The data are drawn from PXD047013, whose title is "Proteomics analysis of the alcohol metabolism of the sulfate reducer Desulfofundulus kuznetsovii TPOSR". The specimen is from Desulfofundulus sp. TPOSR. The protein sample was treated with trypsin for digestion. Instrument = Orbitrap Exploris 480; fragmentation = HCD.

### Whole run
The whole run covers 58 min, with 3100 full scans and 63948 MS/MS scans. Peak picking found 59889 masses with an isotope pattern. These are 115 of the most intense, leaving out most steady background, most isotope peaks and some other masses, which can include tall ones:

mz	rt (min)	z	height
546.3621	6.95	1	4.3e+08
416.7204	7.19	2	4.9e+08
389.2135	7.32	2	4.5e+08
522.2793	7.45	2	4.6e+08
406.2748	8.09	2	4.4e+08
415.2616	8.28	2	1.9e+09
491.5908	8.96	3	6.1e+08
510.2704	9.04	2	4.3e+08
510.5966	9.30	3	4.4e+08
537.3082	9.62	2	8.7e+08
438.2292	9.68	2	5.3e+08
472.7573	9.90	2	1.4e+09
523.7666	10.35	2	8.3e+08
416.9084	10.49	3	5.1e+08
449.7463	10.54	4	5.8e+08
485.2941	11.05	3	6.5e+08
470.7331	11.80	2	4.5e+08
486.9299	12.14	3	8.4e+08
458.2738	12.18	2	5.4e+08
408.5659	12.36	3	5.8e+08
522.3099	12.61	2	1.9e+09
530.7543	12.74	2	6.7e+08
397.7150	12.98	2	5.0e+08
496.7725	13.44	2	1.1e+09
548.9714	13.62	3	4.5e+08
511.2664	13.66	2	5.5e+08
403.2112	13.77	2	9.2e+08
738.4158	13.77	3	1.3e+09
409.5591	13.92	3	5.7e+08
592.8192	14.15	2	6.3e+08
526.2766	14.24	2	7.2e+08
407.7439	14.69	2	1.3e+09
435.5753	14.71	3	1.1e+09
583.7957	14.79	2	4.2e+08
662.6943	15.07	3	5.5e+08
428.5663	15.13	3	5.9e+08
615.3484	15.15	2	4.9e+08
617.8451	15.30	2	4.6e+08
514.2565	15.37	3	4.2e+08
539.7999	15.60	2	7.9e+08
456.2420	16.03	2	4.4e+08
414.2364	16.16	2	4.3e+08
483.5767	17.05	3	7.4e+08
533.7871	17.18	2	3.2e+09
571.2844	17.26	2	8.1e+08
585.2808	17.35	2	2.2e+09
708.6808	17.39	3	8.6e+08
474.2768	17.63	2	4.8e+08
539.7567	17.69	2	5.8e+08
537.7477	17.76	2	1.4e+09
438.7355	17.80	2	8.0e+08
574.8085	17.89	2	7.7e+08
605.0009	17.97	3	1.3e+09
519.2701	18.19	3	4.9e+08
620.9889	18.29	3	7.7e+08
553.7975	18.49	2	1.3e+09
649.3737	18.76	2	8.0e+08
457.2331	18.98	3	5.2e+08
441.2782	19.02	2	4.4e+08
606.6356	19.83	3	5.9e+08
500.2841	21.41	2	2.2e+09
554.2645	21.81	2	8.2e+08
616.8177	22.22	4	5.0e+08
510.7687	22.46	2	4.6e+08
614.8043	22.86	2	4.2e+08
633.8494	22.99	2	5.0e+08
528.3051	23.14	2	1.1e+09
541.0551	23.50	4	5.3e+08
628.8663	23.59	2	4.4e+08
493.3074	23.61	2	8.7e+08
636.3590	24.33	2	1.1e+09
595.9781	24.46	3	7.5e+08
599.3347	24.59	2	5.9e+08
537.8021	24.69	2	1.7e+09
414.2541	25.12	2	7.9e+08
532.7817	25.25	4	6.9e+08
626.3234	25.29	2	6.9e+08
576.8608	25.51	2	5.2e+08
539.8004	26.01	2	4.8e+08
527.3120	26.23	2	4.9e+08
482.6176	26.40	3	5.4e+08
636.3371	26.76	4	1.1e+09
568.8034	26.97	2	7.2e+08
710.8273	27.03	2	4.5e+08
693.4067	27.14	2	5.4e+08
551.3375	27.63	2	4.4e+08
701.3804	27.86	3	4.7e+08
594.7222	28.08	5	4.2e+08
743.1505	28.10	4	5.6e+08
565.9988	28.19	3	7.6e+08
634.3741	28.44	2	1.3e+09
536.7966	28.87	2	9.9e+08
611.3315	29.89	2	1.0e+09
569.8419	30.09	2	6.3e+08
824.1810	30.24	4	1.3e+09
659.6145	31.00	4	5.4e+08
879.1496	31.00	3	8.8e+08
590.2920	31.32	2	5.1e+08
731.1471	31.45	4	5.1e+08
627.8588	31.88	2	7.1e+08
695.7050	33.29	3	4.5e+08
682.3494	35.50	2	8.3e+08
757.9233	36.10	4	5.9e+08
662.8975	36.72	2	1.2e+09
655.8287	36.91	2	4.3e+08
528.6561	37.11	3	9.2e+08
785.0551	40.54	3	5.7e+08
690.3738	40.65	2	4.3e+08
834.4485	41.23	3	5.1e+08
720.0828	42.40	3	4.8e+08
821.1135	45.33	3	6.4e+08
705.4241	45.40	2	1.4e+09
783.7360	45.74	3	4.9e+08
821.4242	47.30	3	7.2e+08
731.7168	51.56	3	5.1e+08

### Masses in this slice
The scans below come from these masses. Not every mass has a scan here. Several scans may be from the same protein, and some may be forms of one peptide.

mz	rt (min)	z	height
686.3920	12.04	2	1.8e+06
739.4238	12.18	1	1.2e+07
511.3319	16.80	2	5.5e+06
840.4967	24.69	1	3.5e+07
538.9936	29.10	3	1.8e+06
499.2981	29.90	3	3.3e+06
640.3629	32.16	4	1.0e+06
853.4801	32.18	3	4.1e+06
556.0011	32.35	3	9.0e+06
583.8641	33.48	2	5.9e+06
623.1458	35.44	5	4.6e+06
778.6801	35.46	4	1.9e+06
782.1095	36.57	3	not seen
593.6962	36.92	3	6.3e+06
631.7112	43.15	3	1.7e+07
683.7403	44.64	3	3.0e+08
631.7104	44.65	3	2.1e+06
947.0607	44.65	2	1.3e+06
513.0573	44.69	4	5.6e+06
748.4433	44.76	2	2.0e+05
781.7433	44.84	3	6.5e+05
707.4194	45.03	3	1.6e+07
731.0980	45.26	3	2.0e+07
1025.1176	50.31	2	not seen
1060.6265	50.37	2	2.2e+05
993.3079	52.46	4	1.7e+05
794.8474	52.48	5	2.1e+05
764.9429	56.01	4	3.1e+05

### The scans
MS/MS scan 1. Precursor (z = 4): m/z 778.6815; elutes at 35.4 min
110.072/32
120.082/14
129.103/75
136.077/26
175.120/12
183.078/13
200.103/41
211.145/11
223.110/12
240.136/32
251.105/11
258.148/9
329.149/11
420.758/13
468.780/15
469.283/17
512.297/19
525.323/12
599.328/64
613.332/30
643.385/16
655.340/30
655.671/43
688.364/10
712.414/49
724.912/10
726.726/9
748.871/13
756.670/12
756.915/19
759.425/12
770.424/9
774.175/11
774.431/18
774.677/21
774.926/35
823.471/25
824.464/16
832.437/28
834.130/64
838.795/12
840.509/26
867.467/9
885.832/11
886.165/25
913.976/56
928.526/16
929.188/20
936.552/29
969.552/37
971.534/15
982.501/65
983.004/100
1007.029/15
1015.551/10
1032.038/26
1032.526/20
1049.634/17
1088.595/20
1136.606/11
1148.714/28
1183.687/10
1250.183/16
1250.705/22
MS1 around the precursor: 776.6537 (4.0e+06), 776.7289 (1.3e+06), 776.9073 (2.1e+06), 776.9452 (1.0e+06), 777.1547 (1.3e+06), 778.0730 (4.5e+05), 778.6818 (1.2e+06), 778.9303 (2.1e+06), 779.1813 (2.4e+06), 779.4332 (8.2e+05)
Annotated peaks:
110.072: immonium H
136.077: immonium Y
175.120: y1
183.078: b2-NH3
200.103: b2
211.145: internal-PL
240.136: internal-EK-H2O
258.148: internal-EK
329.149: b3
420.758: y7²⁺
468.780: b9²⁺
469.283: b9²⁺ iso1
512.297: y4
525.323: b10²⁺
599.328: y5
613.332: b6
643.385: b12²⁺
655.340: y16³⁺
655.671: y16³⁺ iso1
688.364: y17³⁺
712.414: y6
724.912: b13²⁺
774.175: precursor-H2O⁴⁺
774.431: precursor-NH3⁴⁺
774.677: precursor-NH3⁴⁺ iso1
774.926: y13²⁺
823.471: b8
832.437: y14²⁺
840.509: y7
867.467: b23³⁺
885.832: y23³⁺
886.165: y23³⁺ iso1
913.976: y15²⁺
928.526: y24³⁺
936.552: b9
969.552: y8
971.534: y25³⁺
982.501: y16²⁺
983.004: y16²⁺ iso1
1007.029: b18-NH3²⁺
1015.551: b18²⁺
1032.038: y17²⁺
1049.634: b10
1088.595: y18²⁺
1136.606: b20²⁺
1148.714: b11
1183.687: y10
1250.183: y21²⁺
ID: AQEKGVPLILVHYDTYTTIEKISHLSR
Certainty: 99%
Source protein: DRTGG domain-containing protein (SAMN02745219_01242, A0A1M6EMC6, Desulfofundulus thermosubterraneus)

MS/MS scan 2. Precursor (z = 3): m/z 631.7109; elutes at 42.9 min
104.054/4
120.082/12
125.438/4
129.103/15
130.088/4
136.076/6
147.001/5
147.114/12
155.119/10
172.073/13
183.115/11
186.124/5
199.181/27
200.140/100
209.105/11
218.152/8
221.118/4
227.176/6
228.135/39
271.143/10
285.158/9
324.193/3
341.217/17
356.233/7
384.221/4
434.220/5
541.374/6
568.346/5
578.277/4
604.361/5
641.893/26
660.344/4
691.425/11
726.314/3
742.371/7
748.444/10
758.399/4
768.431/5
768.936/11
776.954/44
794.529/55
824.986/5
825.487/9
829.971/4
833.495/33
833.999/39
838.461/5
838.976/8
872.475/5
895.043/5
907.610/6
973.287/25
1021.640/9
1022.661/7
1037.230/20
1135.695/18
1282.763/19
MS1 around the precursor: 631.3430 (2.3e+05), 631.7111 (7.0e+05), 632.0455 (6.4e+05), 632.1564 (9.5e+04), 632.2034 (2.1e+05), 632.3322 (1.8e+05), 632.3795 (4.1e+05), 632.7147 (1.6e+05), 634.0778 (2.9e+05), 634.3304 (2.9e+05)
Annotated peaks:
120.082: immonium F
129.103: y1-H2O
130.088: y1-NH3
147.114: y1
172.073: internal-GN
199.181: internal-LL-CO
200.140: a2
218.152: y2
227.176: internal-LL
228.135: b2
271.143: internal-GNV
285.158: internal-LGN
324.193: b3-NH3
341.217: b3
541.374: y5
568.346: y10²⁺
641.893: y11²⁺
691.425: y12²⁺
748.444: y13²⁺
768.431: y14-NH3²⁺
776.954: y14²⁺
794.529: y7
824.986: y15-NH3²⁺
825.487: y15-NH3²⁺ iso1
829.971: b15-NH3²⁺
833.495: y15²⁺
833.999: y15²⁺ iso1
872.475: b8
907.610: y8
1021.640: y9
1135.695: y10
1282.763: y11
ID: NLLGNVFNNIPRPLLAK
Certainty: 99%
Source protein: DRTGG domain-containing protein (SAMN02745219_01242, A0A1M6EMC6, Desulfofundulus thermosubterraneus)

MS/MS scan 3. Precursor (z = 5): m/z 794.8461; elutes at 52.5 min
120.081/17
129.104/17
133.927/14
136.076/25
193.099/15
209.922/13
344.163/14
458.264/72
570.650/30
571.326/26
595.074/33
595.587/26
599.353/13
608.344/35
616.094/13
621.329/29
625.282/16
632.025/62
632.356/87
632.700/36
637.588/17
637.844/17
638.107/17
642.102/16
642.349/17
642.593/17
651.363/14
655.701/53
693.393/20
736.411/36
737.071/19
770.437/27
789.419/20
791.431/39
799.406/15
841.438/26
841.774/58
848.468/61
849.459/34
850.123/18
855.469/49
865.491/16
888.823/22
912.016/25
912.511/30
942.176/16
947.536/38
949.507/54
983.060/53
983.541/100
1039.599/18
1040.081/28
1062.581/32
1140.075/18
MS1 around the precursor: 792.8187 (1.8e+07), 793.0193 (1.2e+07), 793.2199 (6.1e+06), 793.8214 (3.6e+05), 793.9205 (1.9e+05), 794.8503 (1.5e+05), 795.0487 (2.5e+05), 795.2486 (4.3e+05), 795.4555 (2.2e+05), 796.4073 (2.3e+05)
Annotated peaks:
129.104: y1-H2O
136.076: immonium Y
458.264: y4
570.650: b17³⁺
608.344: b18³⁺
621.329: y5
632.025: b19³⁺
632.356: b19³⁺ iso1
655.701: b20³⁺
693.393: b21³⁺
736.411: b22³⁺
791.431: y7
855.469: b17²⁺
912.016: b18²⁺
912.511: b18²⁺ iso1
947.536: b19²⁺
949.507: y9
983.060: b20²⁺
1039.599: b21²⁺
1062.581: y10
ID: RTADKAVILGGDRADVALAALETSTSVLILTGGLYPDVK
Certainty: 90%
Source protein: DRTGG domain-containing protein (SAMN02745219_01242, A0A1M6EMC6, Desulfofundulus thermosubterraneus)

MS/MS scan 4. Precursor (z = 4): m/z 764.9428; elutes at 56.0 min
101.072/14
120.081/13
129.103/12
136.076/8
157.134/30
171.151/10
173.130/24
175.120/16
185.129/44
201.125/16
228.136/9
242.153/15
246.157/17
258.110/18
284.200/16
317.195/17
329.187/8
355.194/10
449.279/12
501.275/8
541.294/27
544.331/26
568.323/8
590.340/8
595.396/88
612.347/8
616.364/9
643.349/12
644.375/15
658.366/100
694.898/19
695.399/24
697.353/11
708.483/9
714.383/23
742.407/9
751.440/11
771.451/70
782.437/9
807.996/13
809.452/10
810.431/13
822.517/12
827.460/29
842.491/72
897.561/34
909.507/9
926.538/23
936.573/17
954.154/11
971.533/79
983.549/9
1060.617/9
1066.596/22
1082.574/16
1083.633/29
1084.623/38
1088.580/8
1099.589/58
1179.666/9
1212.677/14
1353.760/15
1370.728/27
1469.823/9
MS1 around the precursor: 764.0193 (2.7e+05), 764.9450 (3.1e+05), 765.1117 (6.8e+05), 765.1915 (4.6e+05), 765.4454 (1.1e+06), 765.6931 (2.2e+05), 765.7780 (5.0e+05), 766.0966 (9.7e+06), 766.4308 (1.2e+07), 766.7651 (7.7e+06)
Annotated peaks:
136.076: immonium Y
175.120: y1
246.157: y2
449.279: y8²⁺
541.294: b6
644.375: y12²⁺
694.898: y13²⁺
695.399: y13²⁺ iso1
751.440: y14²⁺
807.996: y15²⁺
897.561: y8
1060.617: y9
ID: ADVALAALETSTSVLILTGGLYPDVKVIAR
Certainty: 90%
Source protein: DRTGG domain-containing protein (SAMN02745219_01242, A0A1M6EMC6, Desulfofundulus thermosubterraneus)

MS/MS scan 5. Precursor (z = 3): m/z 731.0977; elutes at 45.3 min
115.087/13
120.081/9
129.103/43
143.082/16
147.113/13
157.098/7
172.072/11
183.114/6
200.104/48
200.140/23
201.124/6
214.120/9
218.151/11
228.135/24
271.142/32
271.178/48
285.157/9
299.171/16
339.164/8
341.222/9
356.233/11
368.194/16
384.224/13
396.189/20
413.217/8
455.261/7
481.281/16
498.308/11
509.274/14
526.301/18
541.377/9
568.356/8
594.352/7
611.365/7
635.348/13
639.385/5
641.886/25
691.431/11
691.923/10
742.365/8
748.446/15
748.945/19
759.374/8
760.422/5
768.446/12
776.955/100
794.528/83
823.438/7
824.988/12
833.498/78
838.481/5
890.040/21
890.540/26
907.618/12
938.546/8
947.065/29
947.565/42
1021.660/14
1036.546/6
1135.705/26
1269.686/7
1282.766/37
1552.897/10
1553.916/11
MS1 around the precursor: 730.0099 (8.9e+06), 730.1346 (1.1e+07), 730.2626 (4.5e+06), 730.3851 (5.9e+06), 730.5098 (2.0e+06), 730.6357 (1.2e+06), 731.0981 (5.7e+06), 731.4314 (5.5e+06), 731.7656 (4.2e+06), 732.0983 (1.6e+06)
Against scan 2, this peptide measures about 298.16 Da heavier. Shared peaks include that scan's y10, y10²⁺, y11, y11²⁺, y12²⁺, y13²⁺, y14²⁺ and y15²⁺. Shifted by that mass: scan 2's b2 to 526.301 (b6 here), b3 to 639.385 (b7 here).
Annotated peaks:
115.087: a2
120.081: immonium F
129.103: y1-H2O
143.082: b2
147.113: y1
157.098: internal-GV
172.072: internal-GN
200.104: b3
200.140: y2-H2O
201.124: y2-NH3
214.120: internal-VN
218.151: y2
228.135: internal-NL
271.142: internal-GVN
271.178: a4
285.157: internal-LGN
299.171: b4
341.222: internal-NLL
384.224: internal-GVNL
396.189: b5-NH3
413.217: b5
498.308: a6
509.274: b6-NH3
526.301: b6
541.377: y5
568.356: y10²⁺
639.385: b7
641.886: y11²⁺
691.431: y12²⁺
748.446: y13²⁺
748.945: y13²⁺ iso1
768.446: y14-NH3²⁺
776.955: y14²⁺
794.528: y7
824.988: y15-NH3²⁺
833.498: y15²⁺
890.040: y16²⁺
890.540: y16²⁺ iso1
907.618: y8
938.546: y17-NH3²⁺
947.065: y17²⁺
947.565: y17²⁺ iso1
1021.660: y9
1135.705: y10
1282.766: y11
1552.897: y14
ID: AAGVNLLGNVFNNIPRPLLAK
Certainty: 99%
Source protein: DRTGG domain-containing protein (SAMN02745219_01242, A0A1M6EMC6, Desulfofundulus thermosubterraneus)

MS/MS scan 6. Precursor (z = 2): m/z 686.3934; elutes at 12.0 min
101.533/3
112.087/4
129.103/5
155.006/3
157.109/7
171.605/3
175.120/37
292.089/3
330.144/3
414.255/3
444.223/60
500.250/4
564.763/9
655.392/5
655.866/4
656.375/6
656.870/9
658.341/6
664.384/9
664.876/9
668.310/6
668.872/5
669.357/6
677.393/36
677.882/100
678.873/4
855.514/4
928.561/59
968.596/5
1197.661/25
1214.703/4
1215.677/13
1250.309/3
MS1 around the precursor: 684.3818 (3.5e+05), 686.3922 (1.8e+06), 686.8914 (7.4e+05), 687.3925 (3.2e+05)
Annotated peaks:
112.087: immonium R-NH3
157.109: y1-H2O
175.120: y1
330.144: y3-NH3
444.223: b4
500.250: y5-NH3
677.393: precursor-H2O²⁺
677.882: precursor-NH3²⁺
855.514: b8
928.561: y9
968.596: b9
1197.661: b12
1215.677: y12
ID: RTADKAVILGGDR
Certainty: 90%
Source protein: DRTGG domain-containing protein (SAMN02745219_01242, A0A1M6EMC6, Desulfofundulus thermosubterraneus)

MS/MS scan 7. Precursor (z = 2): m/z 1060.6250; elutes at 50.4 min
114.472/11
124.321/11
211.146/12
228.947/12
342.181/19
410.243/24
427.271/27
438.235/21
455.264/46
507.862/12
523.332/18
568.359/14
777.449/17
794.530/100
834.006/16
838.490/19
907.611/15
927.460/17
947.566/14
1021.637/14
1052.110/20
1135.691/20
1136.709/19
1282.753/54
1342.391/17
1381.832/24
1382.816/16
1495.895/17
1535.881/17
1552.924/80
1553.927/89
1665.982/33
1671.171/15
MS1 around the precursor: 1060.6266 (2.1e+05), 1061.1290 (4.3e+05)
Against scan 5, this peptide measures about 71.04 Da lighter. Shared peaks include scan 5's y7, y8, y9, y10, y10²⁺, y11 and y14. Shifted by that mass: that scan's b5 to 342.181 (b4 here), b6 to 455.264 (b5 here).
Annotated peaks:
211.146: internal-IP
342.181: b4
427.271: a5
438.235: b5-NH3
455.264: b5
568.359: y10²⁺
794.530: y7
838.490: b9
907.611: y8
1021.637: y9
1052.110: precursor-NH3²⁺
1135.691: y10
1282.753: y11
1381.832: y12
1495.895: y13
1535.881: y14-NH3
1552.924: y14
1553.927: y14 iso1
1665.982: y15
ID: AGVNLLGNVFNNIPRPLLAK
Certainty: 99%
Source protein: DRTGG domain-containing protein (SAMN02745219_01242, A0A1M6EMC6, Desulfofundulus thermosubterraneus)

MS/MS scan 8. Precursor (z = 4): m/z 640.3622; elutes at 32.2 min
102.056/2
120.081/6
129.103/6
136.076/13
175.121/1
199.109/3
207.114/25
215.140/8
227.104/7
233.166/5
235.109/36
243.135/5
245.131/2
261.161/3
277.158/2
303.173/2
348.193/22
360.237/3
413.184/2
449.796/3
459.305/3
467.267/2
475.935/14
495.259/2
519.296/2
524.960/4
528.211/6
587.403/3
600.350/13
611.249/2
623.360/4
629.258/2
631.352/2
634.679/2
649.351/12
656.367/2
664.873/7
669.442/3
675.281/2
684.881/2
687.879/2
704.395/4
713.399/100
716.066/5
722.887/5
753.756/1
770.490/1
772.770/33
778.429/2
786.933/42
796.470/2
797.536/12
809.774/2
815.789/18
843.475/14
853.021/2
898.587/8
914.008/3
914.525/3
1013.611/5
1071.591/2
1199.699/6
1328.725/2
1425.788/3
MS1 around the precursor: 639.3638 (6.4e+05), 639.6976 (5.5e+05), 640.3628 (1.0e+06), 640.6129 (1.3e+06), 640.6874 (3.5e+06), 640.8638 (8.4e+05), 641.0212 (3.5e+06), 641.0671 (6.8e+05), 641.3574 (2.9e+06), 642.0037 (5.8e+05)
Annotated peaks:
102.056: immonium E
136.076: immonium Y
175.121: y1
215.140: a2
243.135: b2
623.360: y11²⁺
687.879: y12²⁺
716.066: y18³⁺
753.756: y19³⁺
772.770: y20³⁺
815.789: y21³⁺
914.008: y16²⁺
ID: IEGIYRPILEENGYRTLGVIPR
Certainty: 90%
Source protein: DRTGG domain-containing protein (SAMN02745219_01242, A0A1M6EMC6, Desulfofundulus thermosubterraneus)
Likely co-fragmented peptide: AYLFPEWDTPIKVGRK (3+, m/z 640.69): b2 235.109, b3 348.193, y3 360.237, y4 459.305, b4 495.259, y5 587.403, y7 797.536, y8 898.587, y9 1013.611, y10 1199.699, y12 1425.788

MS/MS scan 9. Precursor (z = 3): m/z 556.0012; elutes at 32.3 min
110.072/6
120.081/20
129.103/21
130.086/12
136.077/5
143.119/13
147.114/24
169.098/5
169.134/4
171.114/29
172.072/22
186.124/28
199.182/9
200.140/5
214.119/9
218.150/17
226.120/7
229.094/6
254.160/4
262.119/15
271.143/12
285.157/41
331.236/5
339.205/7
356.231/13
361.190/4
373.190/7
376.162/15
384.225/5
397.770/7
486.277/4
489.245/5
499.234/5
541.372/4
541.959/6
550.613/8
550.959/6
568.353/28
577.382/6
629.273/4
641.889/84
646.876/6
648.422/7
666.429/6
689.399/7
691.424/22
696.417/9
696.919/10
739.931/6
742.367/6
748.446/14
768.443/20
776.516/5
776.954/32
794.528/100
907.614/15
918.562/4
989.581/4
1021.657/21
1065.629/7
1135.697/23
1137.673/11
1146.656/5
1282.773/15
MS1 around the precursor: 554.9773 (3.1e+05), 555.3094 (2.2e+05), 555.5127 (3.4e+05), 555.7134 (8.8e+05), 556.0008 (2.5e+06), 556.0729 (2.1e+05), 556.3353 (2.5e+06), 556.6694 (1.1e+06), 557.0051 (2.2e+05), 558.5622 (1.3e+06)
Relative to scan 2, the neutral mass is about 227.13 Da lighter. The peaks in common include scan 2's y9, y10, y10²⁺, y11, y11²⁺, y12²⁺, y13²⁺ and y14²⁺.
Annotated peaks:
120.081: immonium F
129.103: y1-H2O
130.086: y1-NH3
143.119: a2
147.114: y1
171.114: b2
172.072: internal-GN
186.124: internal-NV-CO
200.140: y2-H2O
214.119: internal-NV
218.150: y2
229.094: internal-NN
262.119: internal-FN
271.143: internal-GNV
285.157: b3
331.236: y3
356.231: a4
361.190: internal-NVF
376.162: internal-FNN
384.225: b4
397.770: y7²⁺
489.245: internal-FNNI
541.372: y5
568.353: y10²⁺
577.382: internal-PRPLL
641.889: y11²⁺
648.422: internal-PRPLLA
691.424: y12²⁺
739.931: y13-NH3²⁺
748.446: y13²⁺
768.443: y14-NH3²⁺
776.954: y14²⁺
794.528: y7
907.614: y8
1021.657: y9
1135.697: y10
1282.773: y11
ID: LGNVFNNIPRPLLAK
Certainty: 99%
Source protein: DRTGG domain-containing protein (SAMN02745219_01242, A0A1M6EMC6, Desulfofundulus thermosubterraneus)

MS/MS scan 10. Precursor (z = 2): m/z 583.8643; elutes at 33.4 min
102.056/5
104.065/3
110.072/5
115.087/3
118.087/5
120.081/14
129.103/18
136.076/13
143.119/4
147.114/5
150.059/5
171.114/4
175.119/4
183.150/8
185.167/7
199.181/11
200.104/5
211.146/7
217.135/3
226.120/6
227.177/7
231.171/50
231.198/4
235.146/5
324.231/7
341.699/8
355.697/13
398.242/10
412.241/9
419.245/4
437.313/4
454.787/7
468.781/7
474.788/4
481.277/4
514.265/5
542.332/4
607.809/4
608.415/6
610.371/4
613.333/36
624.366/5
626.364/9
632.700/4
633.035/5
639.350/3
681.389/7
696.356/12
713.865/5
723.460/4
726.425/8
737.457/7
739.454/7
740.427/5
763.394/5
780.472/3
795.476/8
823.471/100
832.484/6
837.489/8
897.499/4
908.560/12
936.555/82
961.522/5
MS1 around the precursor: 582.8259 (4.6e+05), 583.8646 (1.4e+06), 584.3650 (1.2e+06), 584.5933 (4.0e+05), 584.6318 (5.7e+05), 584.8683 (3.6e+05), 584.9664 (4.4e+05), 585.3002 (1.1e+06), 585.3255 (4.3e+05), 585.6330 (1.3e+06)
Relative to scan 1, the neutral mass is about 1944.98 Da lighter. Shared peaks include that scan's b2, b6, b8, b9 and b9²⁺.
Annotated peaks:
102.056: immonium E
118.087: y1
183.150: internal-PL-CO
199.181: internal-LI-CO
200.104: b2
211.146: internal-PL
227.177: internal-LI
231.171: y2
324.231: internal-PLI
355.697: b7²⁺
412.241: b8²⁺
437.313: internal-PLIL
468.781: b9²⁺
514.265: b5
613.333: b6
795.476: a8
823.471: b8
908.560: a9
936.555: b9
ID: AQEKGVPLILV
Certainty: 99%
Source protein: DRTGG domain-containing protein (SAMN02745219_01242, A0A1M6EMC6, Desulfofundulus thermosubterraneus)

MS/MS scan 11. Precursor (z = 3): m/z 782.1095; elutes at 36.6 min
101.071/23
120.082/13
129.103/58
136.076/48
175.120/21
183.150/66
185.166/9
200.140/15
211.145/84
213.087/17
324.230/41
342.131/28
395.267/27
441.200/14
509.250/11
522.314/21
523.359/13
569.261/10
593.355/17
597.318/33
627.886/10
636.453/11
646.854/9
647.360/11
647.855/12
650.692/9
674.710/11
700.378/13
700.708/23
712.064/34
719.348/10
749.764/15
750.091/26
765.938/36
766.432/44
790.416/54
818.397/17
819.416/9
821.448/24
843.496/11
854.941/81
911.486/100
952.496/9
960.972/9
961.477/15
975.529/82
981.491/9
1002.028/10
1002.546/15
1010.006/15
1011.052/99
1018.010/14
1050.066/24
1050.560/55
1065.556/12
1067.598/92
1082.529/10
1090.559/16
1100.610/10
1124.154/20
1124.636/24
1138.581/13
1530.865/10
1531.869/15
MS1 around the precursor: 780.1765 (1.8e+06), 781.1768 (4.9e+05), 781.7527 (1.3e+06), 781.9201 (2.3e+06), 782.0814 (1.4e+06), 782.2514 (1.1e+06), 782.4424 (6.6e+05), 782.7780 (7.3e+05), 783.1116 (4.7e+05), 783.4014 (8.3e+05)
Annotated peaks:
136.076: immonium Y
175.120: y1
183.150: a2
200.140: internal-AK
211.145: b2
324.230: b3
395.267: b4
509.250: y4
523.359: b5
627.886: b11²⁺
636.453: b6
712.064: y18³⁺
749.764: y19³⁺
790.416: y13²⁺
854.941: y14²⁺
911.486: y15²⁺
975.529: y16²⁺
1011.052: y17²⁺
1067.598: y18²⁺
1090.559: y9
ID: PLLAKIEGIYRPILEENGYR
Certainty: 90%
Source protein: DRTGG domain-containing protein (SAMN02745219_01242, A0A1M6EMC6, Desulfofundulus thermosubterraneus)

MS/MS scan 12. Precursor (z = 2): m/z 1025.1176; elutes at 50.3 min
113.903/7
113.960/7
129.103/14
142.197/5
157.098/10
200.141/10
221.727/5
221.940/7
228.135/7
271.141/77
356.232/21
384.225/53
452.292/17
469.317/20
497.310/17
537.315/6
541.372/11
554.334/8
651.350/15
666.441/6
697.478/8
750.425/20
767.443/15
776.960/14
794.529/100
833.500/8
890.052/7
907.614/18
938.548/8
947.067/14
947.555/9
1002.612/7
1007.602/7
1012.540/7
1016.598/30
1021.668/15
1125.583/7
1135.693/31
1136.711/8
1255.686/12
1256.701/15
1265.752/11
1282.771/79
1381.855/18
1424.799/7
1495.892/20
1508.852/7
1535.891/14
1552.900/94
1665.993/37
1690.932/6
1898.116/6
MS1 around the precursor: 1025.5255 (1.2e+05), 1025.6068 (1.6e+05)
Relative to scan 7, this peptide measures about 71.01 Da lighter. Shared peaks include that scan's y7, y8, y10, y11, y12, y13, y14 and y15.
Annotated peaks:
129.103: a2
157.098: b2
200.141: y2-H2O
228.135: internal-NL
271.141: b3
356.232: a4
384.225: b4
469.317: a5
497.310: b5
537.315: b6-NH3
541.372: y5
554.334: b6
651.350: b7-NH3
697.478: y6
750.425: b8-NH3
767.443: b8
776.960: y14²⁺
794.529: y7
833.500: y15²⁺
890.052: y16²⁺
907.614: y8
938.548: y17-NH3²⁺
947.067: y17²⁺
1016.598: precursor-NH3²⁺
1021.668: y9
1125.583: b11-NH3
1135.693: y10
1255.686: b12
1265.752: y11-NH3
1282.771: y11
1381.855: y12
1495.892: y13
1508.852: b14
1535.891: y14-NH3
1552.900: y14
1665.993: y15
ID: GVNLLGNVFNNIPRPLLAK
Certainty: 90%
Source protein: DRTGG domain-containing protein (SAMN02745219_01242, A0A1M6EMC6, Desulfofundulus thermosubterraneus)

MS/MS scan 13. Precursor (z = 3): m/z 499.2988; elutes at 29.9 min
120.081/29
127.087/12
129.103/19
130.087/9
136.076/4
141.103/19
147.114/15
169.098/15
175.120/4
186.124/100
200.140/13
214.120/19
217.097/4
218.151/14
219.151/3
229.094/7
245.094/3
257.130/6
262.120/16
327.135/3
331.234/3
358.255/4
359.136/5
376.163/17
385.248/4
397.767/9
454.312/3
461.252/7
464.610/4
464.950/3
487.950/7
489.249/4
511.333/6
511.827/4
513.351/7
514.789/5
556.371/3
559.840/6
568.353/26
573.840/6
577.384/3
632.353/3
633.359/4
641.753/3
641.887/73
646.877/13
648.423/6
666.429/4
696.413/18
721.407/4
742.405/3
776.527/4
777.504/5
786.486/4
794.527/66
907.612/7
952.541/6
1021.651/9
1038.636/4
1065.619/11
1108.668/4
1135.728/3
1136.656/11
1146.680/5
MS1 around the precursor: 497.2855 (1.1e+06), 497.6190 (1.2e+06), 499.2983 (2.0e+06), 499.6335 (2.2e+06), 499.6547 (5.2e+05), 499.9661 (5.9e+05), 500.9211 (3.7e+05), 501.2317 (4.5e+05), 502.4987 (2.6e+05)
Against scan 9, the neutral mass is about 170.11 Da lighter. Recurring here: scan 9's y2, y3, y7, y7²⁺, y8, y9, y10²⁺ and y11²⁺. Moved by the same mass: that scan's b4 to 214.120 (b2 here).
Annotated peaks:
120.081: immonium F
129.103: y1-H2O
130.087: y1-NH3
147.114: y1
186.124: a2
200.140: y2-H2O
214.120: b2
218.151: y2
229.094: internal-NN
262.120: internal-FN
331.234: y3
376.163: internal-FNN
397.767: y7²⁺
454.312: y8²⁺
489.249: internal-FNNI
511.333: y9²⁺
559.840: y10-NH3²⁺
568.353: y10²⁺
577.384: internal-PRPLL
641.887: y11²⁺
648.423: internal-PRPLLA
777.504: y7-NH3
794.527: y7
907.612: y8
1021.651: y9
ID: NVFNNIPRPLLAK
Certainty: 99%
Source protein: DRTGG domain-containing protein (SAMN02745219_01242, A0A1M6EMC6, Desulfofundulus thermosubterraneus)

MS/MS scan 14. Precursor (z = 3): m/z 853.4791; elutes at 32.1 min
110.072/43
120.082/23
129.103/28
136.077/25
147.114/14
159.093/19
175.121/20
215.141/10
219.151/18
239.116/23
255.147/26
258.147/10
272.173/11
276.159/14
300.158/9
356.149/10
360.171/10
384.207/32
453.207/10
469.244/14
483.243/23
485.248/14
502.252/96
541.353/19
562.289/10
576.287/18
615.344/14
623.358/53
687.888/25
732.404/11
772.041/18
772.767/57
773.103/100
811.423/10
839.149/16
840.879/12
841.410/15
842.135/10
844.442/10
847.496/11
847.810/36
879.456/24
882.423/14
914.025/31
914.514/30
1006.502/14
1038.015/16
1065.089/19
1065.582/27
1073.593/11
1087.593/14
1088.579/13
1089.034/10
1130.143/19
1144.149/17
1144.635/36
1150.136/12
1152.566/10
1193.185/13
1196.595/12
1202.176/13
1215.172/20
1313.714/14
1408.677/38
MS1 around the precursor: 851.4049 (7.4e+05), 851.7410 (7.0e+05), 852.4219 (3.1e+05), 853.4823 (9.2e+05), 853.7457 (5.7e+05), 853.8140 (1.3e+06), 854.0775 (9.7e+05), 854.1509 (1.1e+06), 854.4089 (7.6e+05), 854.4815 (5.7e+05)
The same neutral mass as scan 8, at another charge and at about the same time. Recurring here: scan 8's y1, y11²⁺, y12²⁺, y16²⁺ and y20³⁺.
Annotated peaks:
136.077: immonium Y
175.121: y1
215.141: a2
255.147: y2-NH3
272.173: y2
300.158: b3
541.353: y5
623.358: y11²⁺
687.888: y12²⁺
732.404: b6
772.767: y20³⁺
773.103: y20³⁺ iso1
847.810: precursor-NH3³⁺
914.025: y16²⁺
1065.089: y18-NH3²⁺
1065.582: y18-NH3²⁺ iso1
1073.593: y18²⁺
1087.593: b19²⁺
1130.143: y19²⁺
1144.149: b20²⁺
1150.136: y20-NH3²⁺
1313.714: b11
ID: IEGIYRPILEENGYRTLGVIPR
Certainty: 90%
Source protein: DRTGG domain-containing protein (SAMN02745219_01242, A0A1M6EMC6, Desulfofundulus thermosubterraneus)

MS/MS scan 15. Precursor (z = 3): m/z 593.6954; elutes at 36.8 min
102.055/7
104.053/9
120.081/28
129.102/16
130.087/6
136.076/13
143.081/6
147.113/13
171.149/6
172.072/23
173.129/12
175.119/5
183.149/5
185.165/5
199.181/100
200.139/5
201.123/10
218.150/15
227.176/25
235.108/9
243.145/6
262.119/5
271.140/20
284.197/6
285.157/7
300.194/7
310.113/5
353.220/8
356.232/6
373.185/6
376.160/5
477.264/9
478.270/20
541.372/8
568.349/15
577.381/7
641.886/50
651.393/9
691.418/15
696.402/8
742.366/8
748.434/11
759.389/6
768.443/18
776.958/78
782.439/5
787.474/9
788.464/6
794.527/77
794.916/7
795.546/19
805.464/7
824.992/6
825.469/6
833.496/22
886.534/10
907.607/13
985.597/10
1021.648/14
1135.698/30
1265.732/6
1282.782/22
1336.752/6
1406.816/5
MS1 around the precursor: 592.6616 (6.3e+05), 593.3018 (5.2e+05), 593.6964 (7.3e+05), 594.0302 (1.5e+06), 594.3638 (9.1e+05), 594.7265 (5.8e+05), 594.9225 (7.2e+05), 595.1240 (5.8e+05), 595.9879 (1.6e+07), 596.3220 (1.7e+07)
Compared with scan 9, this peptide measures about 113.08 Da heavier. Shared peaks include scan 9's y8, y9, y10, y10²⁺, y11²⁺, y12²⁺, y13²⁺ and y14²⁺. Moved by the same mass: scan 9's b2 to 284.197 (b3 here).
Annotated peaks:
120.081: immonium F
129.102: y1-H2O
130.087: y1-NH3
147.113: y1
172.072: internal-GN
199.181: a2
200.139: y2-H2O
201.123: y2-NH3
218.150: y2
227.176: b2
262.119: internal-FN
271.140: internal-GNV
284.197: b3
285.157: internal-LGN
376.160: internal-FNN
541.372: y5
568.349: y10²⁺
577.381: internal-PRPLL
641.886: y11²⁺
691.418: y12²⁺
748.434: y13²⁺
768.443: y14-NH3²⁺
776.958: y14²⁺
794.527: y7
824.992: y15-NH3²⁺
833.496: y15²⁺
907.607: y8
1021.648: y9
1135.698: y10
1265.732: y11-NH3
ID: LLGNVFNNIPRPLLAK
Certainty: 99%
Source protein: DRTGG domain-containing protein (SAMN02745219_01242, A0A1M6EMC6, Desulfofundulus thermosubterraneus)

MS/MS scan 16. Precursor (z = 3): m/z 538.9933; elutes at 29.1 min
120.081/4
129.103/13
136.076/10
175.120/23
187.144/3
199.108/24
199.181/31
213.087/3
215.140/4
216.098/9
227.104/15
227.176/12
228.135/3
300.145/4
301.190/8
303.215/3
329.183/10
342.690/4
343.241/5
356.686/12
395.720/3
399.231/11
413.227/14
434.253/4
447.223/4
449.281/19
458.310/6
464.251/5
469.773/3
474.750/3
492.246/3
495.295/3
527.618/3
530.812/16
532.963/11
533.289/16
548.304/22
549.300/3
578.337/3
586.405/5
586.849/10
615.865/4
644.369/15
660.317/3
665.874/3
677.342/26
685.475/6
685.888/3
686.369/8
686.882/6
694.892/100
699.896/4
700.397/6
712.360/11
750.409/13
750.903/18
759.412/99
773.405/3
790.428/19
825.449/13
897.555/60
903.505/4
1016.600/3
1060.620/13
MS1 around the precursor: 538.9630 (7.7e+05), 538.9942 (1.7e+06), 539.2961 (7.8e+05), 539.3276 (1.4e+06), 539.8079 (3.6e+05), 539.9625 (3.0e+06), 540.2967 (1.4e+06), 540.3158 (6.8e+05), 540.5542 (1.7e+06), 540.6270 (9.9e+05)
Relative to scan 4, the neutral mass is about 1441.78 Da lighter. The peaks in common include scan 4's y1, y8, y8²⁺ and y9.
Annotated peaks:
136.076: immonium Y
175.120: y1
187.144: internal-LT-CO
199.181: a2
213.087: internal-PD
215.140: internal-LT
216.098: internal-TGG
227.176: b2
228.135: internal-GGL
329.183: internal-LTGG
343.241: y6²⁺
449.281: y8²⁺
458.310: y4
530.812: y9²⁺
586.405: y5
615.865: y11²⁺
685.475: y6
897.555: y8
1060.620: y9
ID: ILTGGLYPDVKVIAR
Certainty: 99%
Source protein: DRTGG domain-containing protein (SAMN02745219_01242, A0A1M6EMC6, Desulfofundulus thermosubterraneus)

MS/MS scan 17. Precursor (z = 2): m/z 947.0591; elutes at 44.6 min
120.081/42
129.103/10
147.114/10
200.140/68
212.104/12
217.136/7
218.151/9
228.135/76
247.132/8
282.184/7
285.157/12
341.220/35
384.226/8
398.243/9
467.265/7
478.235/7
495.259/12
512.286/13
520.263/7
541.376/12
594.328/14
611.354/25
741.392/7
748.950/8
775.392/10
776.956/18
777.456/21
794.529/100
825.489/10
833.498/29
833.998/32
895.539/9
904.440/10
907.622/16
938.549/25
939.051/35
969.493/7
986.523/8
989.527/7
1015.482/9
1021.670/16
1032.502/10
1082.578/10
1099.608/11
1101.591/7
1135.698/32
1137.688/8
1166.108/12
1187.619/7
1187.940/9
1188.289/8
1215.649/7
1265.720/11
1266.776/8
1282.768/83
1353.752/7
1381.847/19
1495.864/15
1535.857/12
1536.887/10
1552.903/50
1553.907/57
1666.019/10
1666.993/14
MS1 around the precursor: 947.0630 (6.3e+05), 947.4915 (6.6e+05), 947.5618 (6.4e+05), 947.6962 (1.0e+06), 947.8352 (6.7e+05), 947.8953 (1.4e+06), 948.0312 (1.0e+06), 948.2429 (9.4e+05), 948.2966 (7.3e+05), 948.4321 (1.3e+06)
Same neutral mass as scan 2, in a different charge state, but 2 min later. Recurring here: that scan's y2, y5, y7, y8, y10, y11, y14²⁺ and y15²⁺.
Annotated peaks:
120.081: immonium F
129.103: y1-H2O
147.114: y1
200.140: a2
218.151: y2
228.135: b2
285.157: internal-LGN
341.220: b3
384.226: internal-LGNV
398.243: b4
495.259: b5-NH3
512.286: b5
541.376: y5
594.328: b6-NH3
611.354: b6
741.392: b7-NH3
776.956: y14²⁺
777.456: y14²⁺ iso1
794.529: y7
833.498: y15²⁺
833.998: y15²⁺ iso1
907.622: y8
938.549: precursor-NH3²⁺
939.051: precursor-NH3²⁺ iso1
969.493: b9-NH3
1082.578: b10-NH3
1099.608: b10
1135.698: y10
1282.768: y11
1381.847: y12
1552.903: y14
1553.907: y14 iso1
ID: NLLGNVFNNIPRPLLAK
Certainty: 99%
Source protein: DRTGG domain-containing protein (SAMN02745219_01242, A0A1M6EMC6, Desulfofundulus thermosubterraneus)

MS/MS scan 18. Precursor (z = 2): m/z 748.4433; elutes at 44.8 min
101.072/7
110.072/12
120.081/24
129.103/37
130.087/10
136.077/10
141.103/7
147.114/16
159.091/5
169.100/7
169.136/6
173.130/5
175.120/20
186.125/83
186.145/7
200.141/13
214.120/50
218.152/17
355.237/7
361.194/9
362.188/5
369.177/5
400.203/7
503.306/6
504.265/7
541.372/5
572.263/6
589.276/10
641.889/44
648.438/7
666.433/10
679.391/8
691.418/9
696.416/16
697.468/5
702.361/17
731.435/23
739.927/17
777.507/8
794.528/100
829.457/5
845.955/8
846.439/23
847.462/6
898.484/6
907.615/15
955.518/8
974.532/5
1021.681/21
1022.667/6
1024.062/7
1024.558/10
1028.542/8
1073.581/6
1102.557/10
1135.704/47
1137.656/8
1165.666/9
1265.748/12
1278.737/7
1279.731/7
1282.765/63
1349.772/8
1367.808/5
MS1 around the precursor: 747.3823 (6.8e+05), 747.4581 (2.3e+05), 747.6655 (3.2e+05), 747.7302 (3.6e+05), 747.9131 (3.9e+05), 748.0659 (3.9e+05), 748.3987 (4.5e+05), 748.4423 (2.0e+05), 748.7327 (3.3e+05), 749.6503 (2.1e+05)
The same neutral mass as scan 13, in a different charge state, but 15 min later. Shared peaks include that scan's b2, y1, y2, y7, y8 and y11²⁺.
Annotated peaks:
120.081: immonium F
129.103: y1-H2O
130.087: y1-NH3
147.114: y1
186.125: a2
200.141: y2-H2O
214.120: b2
218.152: y2
361.194: b3
541.372: y5
589.276: b5
641.889: y11²⁺
691.418: y12²⁺
697.468: y6
702.361: b6
739.927: precursor-NH3²⁺
777.507: y7-NH3
794.528: y7
907.615: y8
955.518: b8
1135.704: y10
1137.656: a10
1165.666: b10
1265.748: y11-NH3
1278.737: b11
1279.731: b11 iso1
1282.765: y11
1349.772: b12
ID: NVFNNIPRPLLAK
Certainty: 99%
Source protein: DRTGG domain-containing protein (SAMN02745219_01242, A0A1M6EMC6, Desulfofundulus thermosubterraneus)

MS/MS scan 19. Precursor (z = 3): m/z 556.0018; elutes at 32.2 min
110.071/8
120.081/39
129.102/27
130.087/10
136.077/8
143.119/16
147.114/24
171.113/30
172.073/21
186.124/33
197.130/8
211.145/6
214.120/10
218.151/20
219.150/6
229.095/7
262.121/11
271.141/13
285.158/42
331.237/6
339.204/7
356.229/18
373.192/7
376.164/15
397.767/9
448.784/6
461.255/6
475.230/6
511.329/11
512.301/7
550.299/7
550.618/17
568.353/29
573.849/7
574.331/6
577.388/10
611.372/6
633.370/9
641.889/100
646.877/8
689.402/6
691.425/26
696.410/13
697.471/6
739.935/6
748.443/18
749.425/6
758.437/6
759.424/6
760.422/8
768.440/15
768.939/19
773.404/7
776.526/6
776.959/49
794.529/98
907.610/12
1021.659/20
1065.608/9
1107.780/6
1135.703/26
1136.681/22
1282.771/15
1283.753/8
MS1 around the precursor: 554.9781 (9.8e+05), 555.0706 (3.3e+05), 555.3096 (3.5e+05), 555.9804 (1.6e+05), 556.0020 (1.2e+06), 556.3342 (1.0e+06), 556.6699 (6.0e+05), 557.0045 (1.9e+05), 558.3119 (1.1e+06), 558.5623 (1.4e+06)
Same precursor as scan 9 and at about the same time. Shared peaks include scan 9's y9, y10, y10²⁺, y11, y11²⁺, y12²⁺, y13²⁺ and y14²⁺.
Annotated peaks:
120.081: immonium F
129.102: y1-H2O
130.087: y1-NH3
143.119: a2
147.114: y1
171.113: b2
172.073: internal-GN
186.124: internal-NV-CO
211.145: internal-IP
214.120: internal-NV
218.151: y2
229.095: internal-NN
262.121: internal-FN
271.141: internal-GNV
285.158: b3
331.237: y3
376.164: internal-FNN
397.767: y7²⁺
475.230: internal-NVFN
511.329: y9²⁺
568.353: y10²⁺
577.388: internal-PRPLL
633.370: y11-NH3²⁺
641.889: y11²⁺
691.425: y12²⁺
697.471: y6
739.935: y13-NH3²⁺
748.443: y13²⁺
768.440: y14-NH3²⁺
768.939: y14-NH3²⁺ iso1
776.959: y14²⁺
794.529: y7
907.610: y8
1021.659: y9
1135.703: y10
1282.771: y11
ID: LGNVFNNIPRPLLAK
Certainty: 99%
Source protein: DRTGG domain-containing protein (SAMN02745219_01242, A0A1M6EMC6, Desulfofundulus thermosubterraneus)

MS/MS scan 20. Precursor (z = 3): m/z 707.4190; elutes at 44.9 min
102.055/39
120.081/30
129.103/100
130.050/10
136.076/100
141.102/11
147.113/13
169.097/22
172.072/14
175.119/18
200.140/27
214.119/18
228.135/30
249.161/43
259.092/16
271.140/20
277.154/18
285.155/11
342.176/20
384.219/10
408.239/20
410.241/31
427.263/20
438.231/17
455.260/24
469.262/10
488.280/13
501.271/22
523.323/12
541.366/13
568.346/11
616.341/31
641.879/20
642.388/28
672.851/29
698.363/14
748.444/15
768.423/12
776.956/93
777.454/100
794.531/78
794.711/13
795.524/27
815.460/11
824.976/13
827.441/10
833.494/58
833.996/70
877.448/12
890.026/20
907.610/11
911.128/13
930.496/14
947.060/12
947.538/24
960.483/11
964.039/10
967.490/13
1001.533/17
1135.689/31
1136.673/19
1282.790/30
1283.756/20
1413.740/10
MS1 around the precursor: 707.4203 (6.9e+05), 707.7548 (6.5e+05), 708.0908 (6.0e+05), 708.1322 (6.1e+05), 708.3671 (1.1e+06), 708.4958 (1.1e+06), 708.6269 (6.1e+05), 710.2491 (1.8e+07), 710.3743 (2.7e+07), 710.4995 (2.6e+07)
Same neutral mass as scan 7, at another charge, but 5 min earlier. Shared peaks include that scan's b4, b5, y7, y8 and y10.
Annotated peaks:
120.081: immonium F
129.103: y1-H2O
147.113: y1
200.140: a3
228.135: b3
271.140: internal-GVN
285.155: internal-LGN
342.176: b4
438.231: b5-NH3
455.260: b5
541.366: y5
568.346: b6
641.879: y11²⁺
748.444: y13²⁺
768.423: y14-NH3²⁺
776.956: y14²⁺
777.454: y14²⁺ iso1
794.531: y7
824.976: y15-NH3²⁺
833.494: y15²⁺
833.996: y15²⁺ iso1
890.026: y16²⁺
907.610: y8
947.060: y17²⁺
1135.689: y10
ID: AGVNLLGNVFNNIPRPLLAK
Certainty: 99%
Source protein: DRTGG domain-containing protein (SAMN02745219_01242, A0A1M6EMC6, Desulfofundulus thermosubterraneus)

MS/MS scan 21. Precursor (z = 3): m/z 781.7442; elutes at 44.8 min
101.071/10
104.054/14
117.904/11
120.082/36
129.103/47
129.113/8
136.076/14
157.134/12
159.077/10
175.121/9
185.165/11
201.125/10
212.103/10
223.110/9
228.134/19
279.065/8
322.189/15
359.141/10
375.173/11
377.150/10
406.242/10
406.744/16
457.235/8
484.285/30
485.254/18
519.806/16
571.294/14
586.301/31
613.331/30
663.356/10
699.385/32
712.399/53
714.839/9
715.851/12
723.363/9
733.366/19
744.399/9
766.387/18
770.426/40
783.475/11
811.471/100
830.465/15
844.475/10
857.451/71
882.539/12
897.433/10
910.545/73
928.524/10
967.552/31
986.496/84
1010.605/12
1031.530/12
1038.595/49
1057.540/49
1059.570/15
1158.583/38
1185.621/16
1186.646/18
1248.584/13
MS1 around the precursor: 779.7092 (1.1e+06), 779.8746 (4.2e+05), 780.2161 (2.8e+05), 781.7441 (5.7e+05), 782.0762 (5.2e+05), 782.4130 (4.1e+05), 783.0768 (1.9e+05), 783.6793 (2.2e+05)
Annotated peaks: nothing assigned
ID: unassigned

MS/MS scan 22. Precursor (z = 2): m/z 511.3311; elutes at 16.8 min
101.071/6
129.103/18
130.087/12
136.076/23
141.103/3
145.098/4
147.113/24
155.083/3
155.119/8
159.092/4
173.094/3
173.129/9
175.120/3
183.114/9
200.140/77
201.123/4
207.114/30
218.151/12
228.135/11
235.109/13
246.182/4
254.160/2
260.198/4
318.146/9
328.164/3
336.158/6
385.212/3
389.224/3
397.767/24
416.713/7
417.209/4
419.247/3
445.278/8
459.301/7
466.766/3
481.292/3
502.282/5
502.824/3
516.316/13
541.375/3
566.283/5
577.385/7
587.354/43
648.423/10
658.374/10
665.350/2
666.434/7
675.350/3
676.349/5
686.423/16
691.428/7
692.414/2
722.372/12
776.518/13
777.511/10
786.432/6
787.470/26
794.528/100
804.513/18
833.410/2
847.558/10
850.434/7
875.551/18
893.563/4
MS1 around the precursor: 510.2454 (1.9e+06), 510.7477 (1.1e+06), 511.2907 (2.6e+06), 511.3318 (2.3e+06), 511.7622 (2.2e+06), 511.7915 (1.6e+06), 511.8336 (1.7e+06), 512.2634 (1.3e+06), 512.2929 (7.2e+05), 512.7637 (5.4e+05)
Compared with scan 18, the neutral mass is about 474.22 Da lighter. Shared peaks include that scan's y1, y2, y5 and y7. Shifted by that mass: scan 18's b6 to 228.135 (b2 here), b8 to 481.292 (b4 here), b10 to 691.428 (b6 here), b11 to 804.513 (b7 here), b12 to 875.551 (b8 here).
Annotated peaks:
129.103: y1-H2O
130.087: y1-NH3
147.113: y1
200.140: a2
201.123: y2-NH3
218.151: y2
228.135: b2
254.160: internal-PR
397.767: y7²⁺
481.292: b4
541.375: y5
577.385: internal-PRPLL
648.423: internal-PRPLLA
691.428: b6
776.518: a7
794.528: y7
804.513: b7
847.558: a8
875.551: b8
ID: NIPRPLLAK
Certainty: 98%
Source protein: DRTGG domain-containing protein (SAMN02745219_01242, A0A1M6EMC6, Desulfofundulus thermosubterraneus)

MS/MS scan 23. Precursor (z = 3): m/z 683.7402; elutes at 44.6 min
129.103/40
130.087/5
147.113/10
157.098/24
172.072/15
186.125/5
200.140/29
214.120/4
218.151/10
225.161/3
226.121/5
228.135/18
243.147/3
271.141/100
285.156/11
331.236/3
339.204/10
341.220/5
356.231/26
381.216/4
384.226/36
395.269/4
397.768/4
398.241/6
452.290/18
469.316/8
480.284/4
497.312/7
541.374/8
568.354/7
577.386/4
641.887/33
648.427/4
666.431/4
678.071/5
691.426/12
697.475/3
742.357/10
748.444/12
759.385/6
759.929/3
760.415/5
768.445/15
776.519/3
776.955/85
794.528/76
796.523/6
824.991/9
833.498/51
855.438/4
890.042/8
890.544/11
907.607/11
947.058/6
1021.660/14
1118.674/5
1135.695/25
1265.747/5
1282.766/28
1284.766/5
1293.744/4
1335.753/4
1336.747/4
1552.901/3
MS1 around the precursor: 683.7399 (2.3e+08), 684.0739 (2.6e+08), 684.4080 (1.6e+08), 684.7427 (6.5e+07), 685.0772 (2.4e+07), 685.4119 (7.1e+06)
Same neutral mass as scan 12, at another charge, but 6 min earlier. Shared peaks include that scan's y9, y10, y11, y14, y14²⁺, y15²⁺, y16²⁺ and y17²⁺.
Annotated peaks:
129.103: a2
130.087: y1-NH3
147.113: y1
157.098: b2
172.072: internal-GN
186.125: internal-VN-CO
200.140: y2-H2O
214.120: internal-VN
218.151: y2
228.135: internal-NL
243.147: a3
271.141: b3
285.156: internal-LGN
331.236: y3
341.220: internal-NLL
356.231: a4
384.226: b4
395.269: internal-PLLA
397.768: y7²⁺
398.241: internal-NLLG
469.316: a5
480.284: b5-NH3
497.312: b5
541.374: y5
568.354: y10²⁺
577.386: internal-PRPLL
641.887: y11²⁺
648.427: internal-PRPLLA
678.071: precursor-NH3³⁺
691.426: y12²⁺
697.475: y6
748.444: y13²⁺
768.445: y14-NH3²⁺
776.955: y14²⁺
794.528: y7
824.991: y15-NH3²⁺
833.498: y15²⁺
890.042: y16²⁺
890.544: y16²⁺ iso1
907.607: y8
947.058: y17²⁺
1021.660: y9
1118.674: y10-NH3
1135.695: y10
1265.747: y11-NH3
1282.766: y11
1552.901: y14
ID: GVNLLGNVFNNIPRPLLAK
Certainty: 99%
Source protein: DRTGG domain-containing protein (SAMN02745219_01242, A0A1M6EMC6, Desulfofundulus thermosubterraneus)

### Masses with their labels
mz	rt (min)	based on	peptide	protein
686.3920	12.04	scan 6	RTADKAVILGGDR	DRTGG domain-containing protein (A0A1M6EMC6)
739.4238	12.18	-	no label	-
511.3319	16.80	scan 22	NIPRPLLAK	DRTGG domain-containing protein (A0A1M6EMC6)
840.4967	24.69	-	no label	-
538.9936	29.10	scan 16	ILTGGLYPDVKVIAR	DRTGG domain-containing protein (A0A1M6EMC6)
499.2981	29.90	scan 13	NVFNNIPRPLLAK	DRTGG domain-containing protein (A0A1M6EMC6)
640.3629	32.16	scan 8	IEGIYRPILEENGYRTLGVIPR	DRTGG domain-containing protein (A0A1M6EMC6)
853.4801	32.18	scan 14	IEGIYRPILEENGYRTLGVIPR	DRTGG domain-containing protein (A0A1M6EMC6)
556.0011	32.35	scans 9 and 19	LGNVFNNIPRPLLAK	DRTGG domain-containing protein (A0A1M6EMC6)
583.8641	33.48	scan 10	AQEKGVPLILV	DRTGG domain-containing protein (A0A1M6EMC6)
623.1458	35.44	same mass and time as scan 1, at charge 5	AQEKGVPLILVHYDTYTTIEKISHLSR	DRTGG domain-containing protein (A0A1M6EMC6)
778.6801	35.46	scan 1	AQEKGVPLILVHYDTYTTIEKISHLSR	DRTGG domain-containing protein (A0A1M6EMC6)
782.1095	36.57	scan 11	PLLAKIEGIYRPILEENGYR	DRTGG domain-containing protein (A0A1M6EMC6)
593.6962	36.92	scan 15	LLGNVFNNIPRPLLAK	DRTGG domain-containing protein (A0A1M6EMC6)
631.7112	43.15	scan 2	NLLGNVFNNIPRPLLAK	DRTGG domain-containing protein (A0A1M6EMC6)
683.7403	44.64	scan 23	GVNLLGNVFNNIPRPLLAK	DRTGG domain-containing protein (A0A1M6EMC6)
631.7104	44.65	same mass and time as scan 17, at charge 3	NLLGNVFNNIPRPLLAK	DRTGG domain-containing protein (A0A1M6EMC6)
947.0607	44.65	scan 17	NLLGNVFNNIPRPLLAK	DRTGG domain-containing protein (A0A1M6EMC6)
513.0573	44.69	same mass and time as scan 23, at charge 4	GVNLLGNVFNNIPRPLLAK	DRTGG domain-containing protein (A0A1M6EMC6)
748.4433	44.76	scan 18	NVFNNIPRPLLAK	DRTGG domain-containing protein (A0A1M6EMC6)
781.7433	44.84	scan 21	no label	-
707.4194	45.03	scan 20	AGVNLLGNVFNNIPRPLLAK	DRTGG domain-containing protein (A0A1M6EMC6)
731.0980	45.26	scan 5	AAGVNLLGNVFNNIPRPLLAK	DRTGG domain-containing protein (A0A1M6EMC6)
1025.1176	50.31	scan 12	GVNLLGNVFNNIPRPLLAK	DRTGG domain-containing protein (A0A1M6EMC6)
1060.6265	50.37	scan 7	AGVNLLGNVFNNIPRPLLAK	DRTGG domain-containing protein (A0A1M6EMC6)
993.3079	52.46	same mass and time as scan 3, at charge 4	RTADKAVILGGDRADVALAALETSTSVLILTGGLYPDVK	DRTGG domain-containing protein (A0A1M6EMC6)
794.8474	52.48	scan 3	RTADKAVILGGDRADVALAALETSTSVLILTGGLYPDVK	DRTGG domain-containing protein (A0A1M6EMC6)
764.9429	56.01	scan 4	ADVALAALETSTSVLILTGGLYPDVKVIAR	DRTGG domain-containing protein (A0A1M6EMC6)

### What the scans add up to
- Scans 1, 2, 3, 4, 5, 6, 7, 8, 9, 10, 11, 12, 13, 14, 15, 16, 17, 18, 19, 20, 22 and 23: 16 peptides of DRTGG domain-containing protein (SAMN02745219_01242, A0A1M6EMC6, Desulfofundulus thermosubterraneus). These scans cover residues 157-199 and 249-318 of its 349 residues.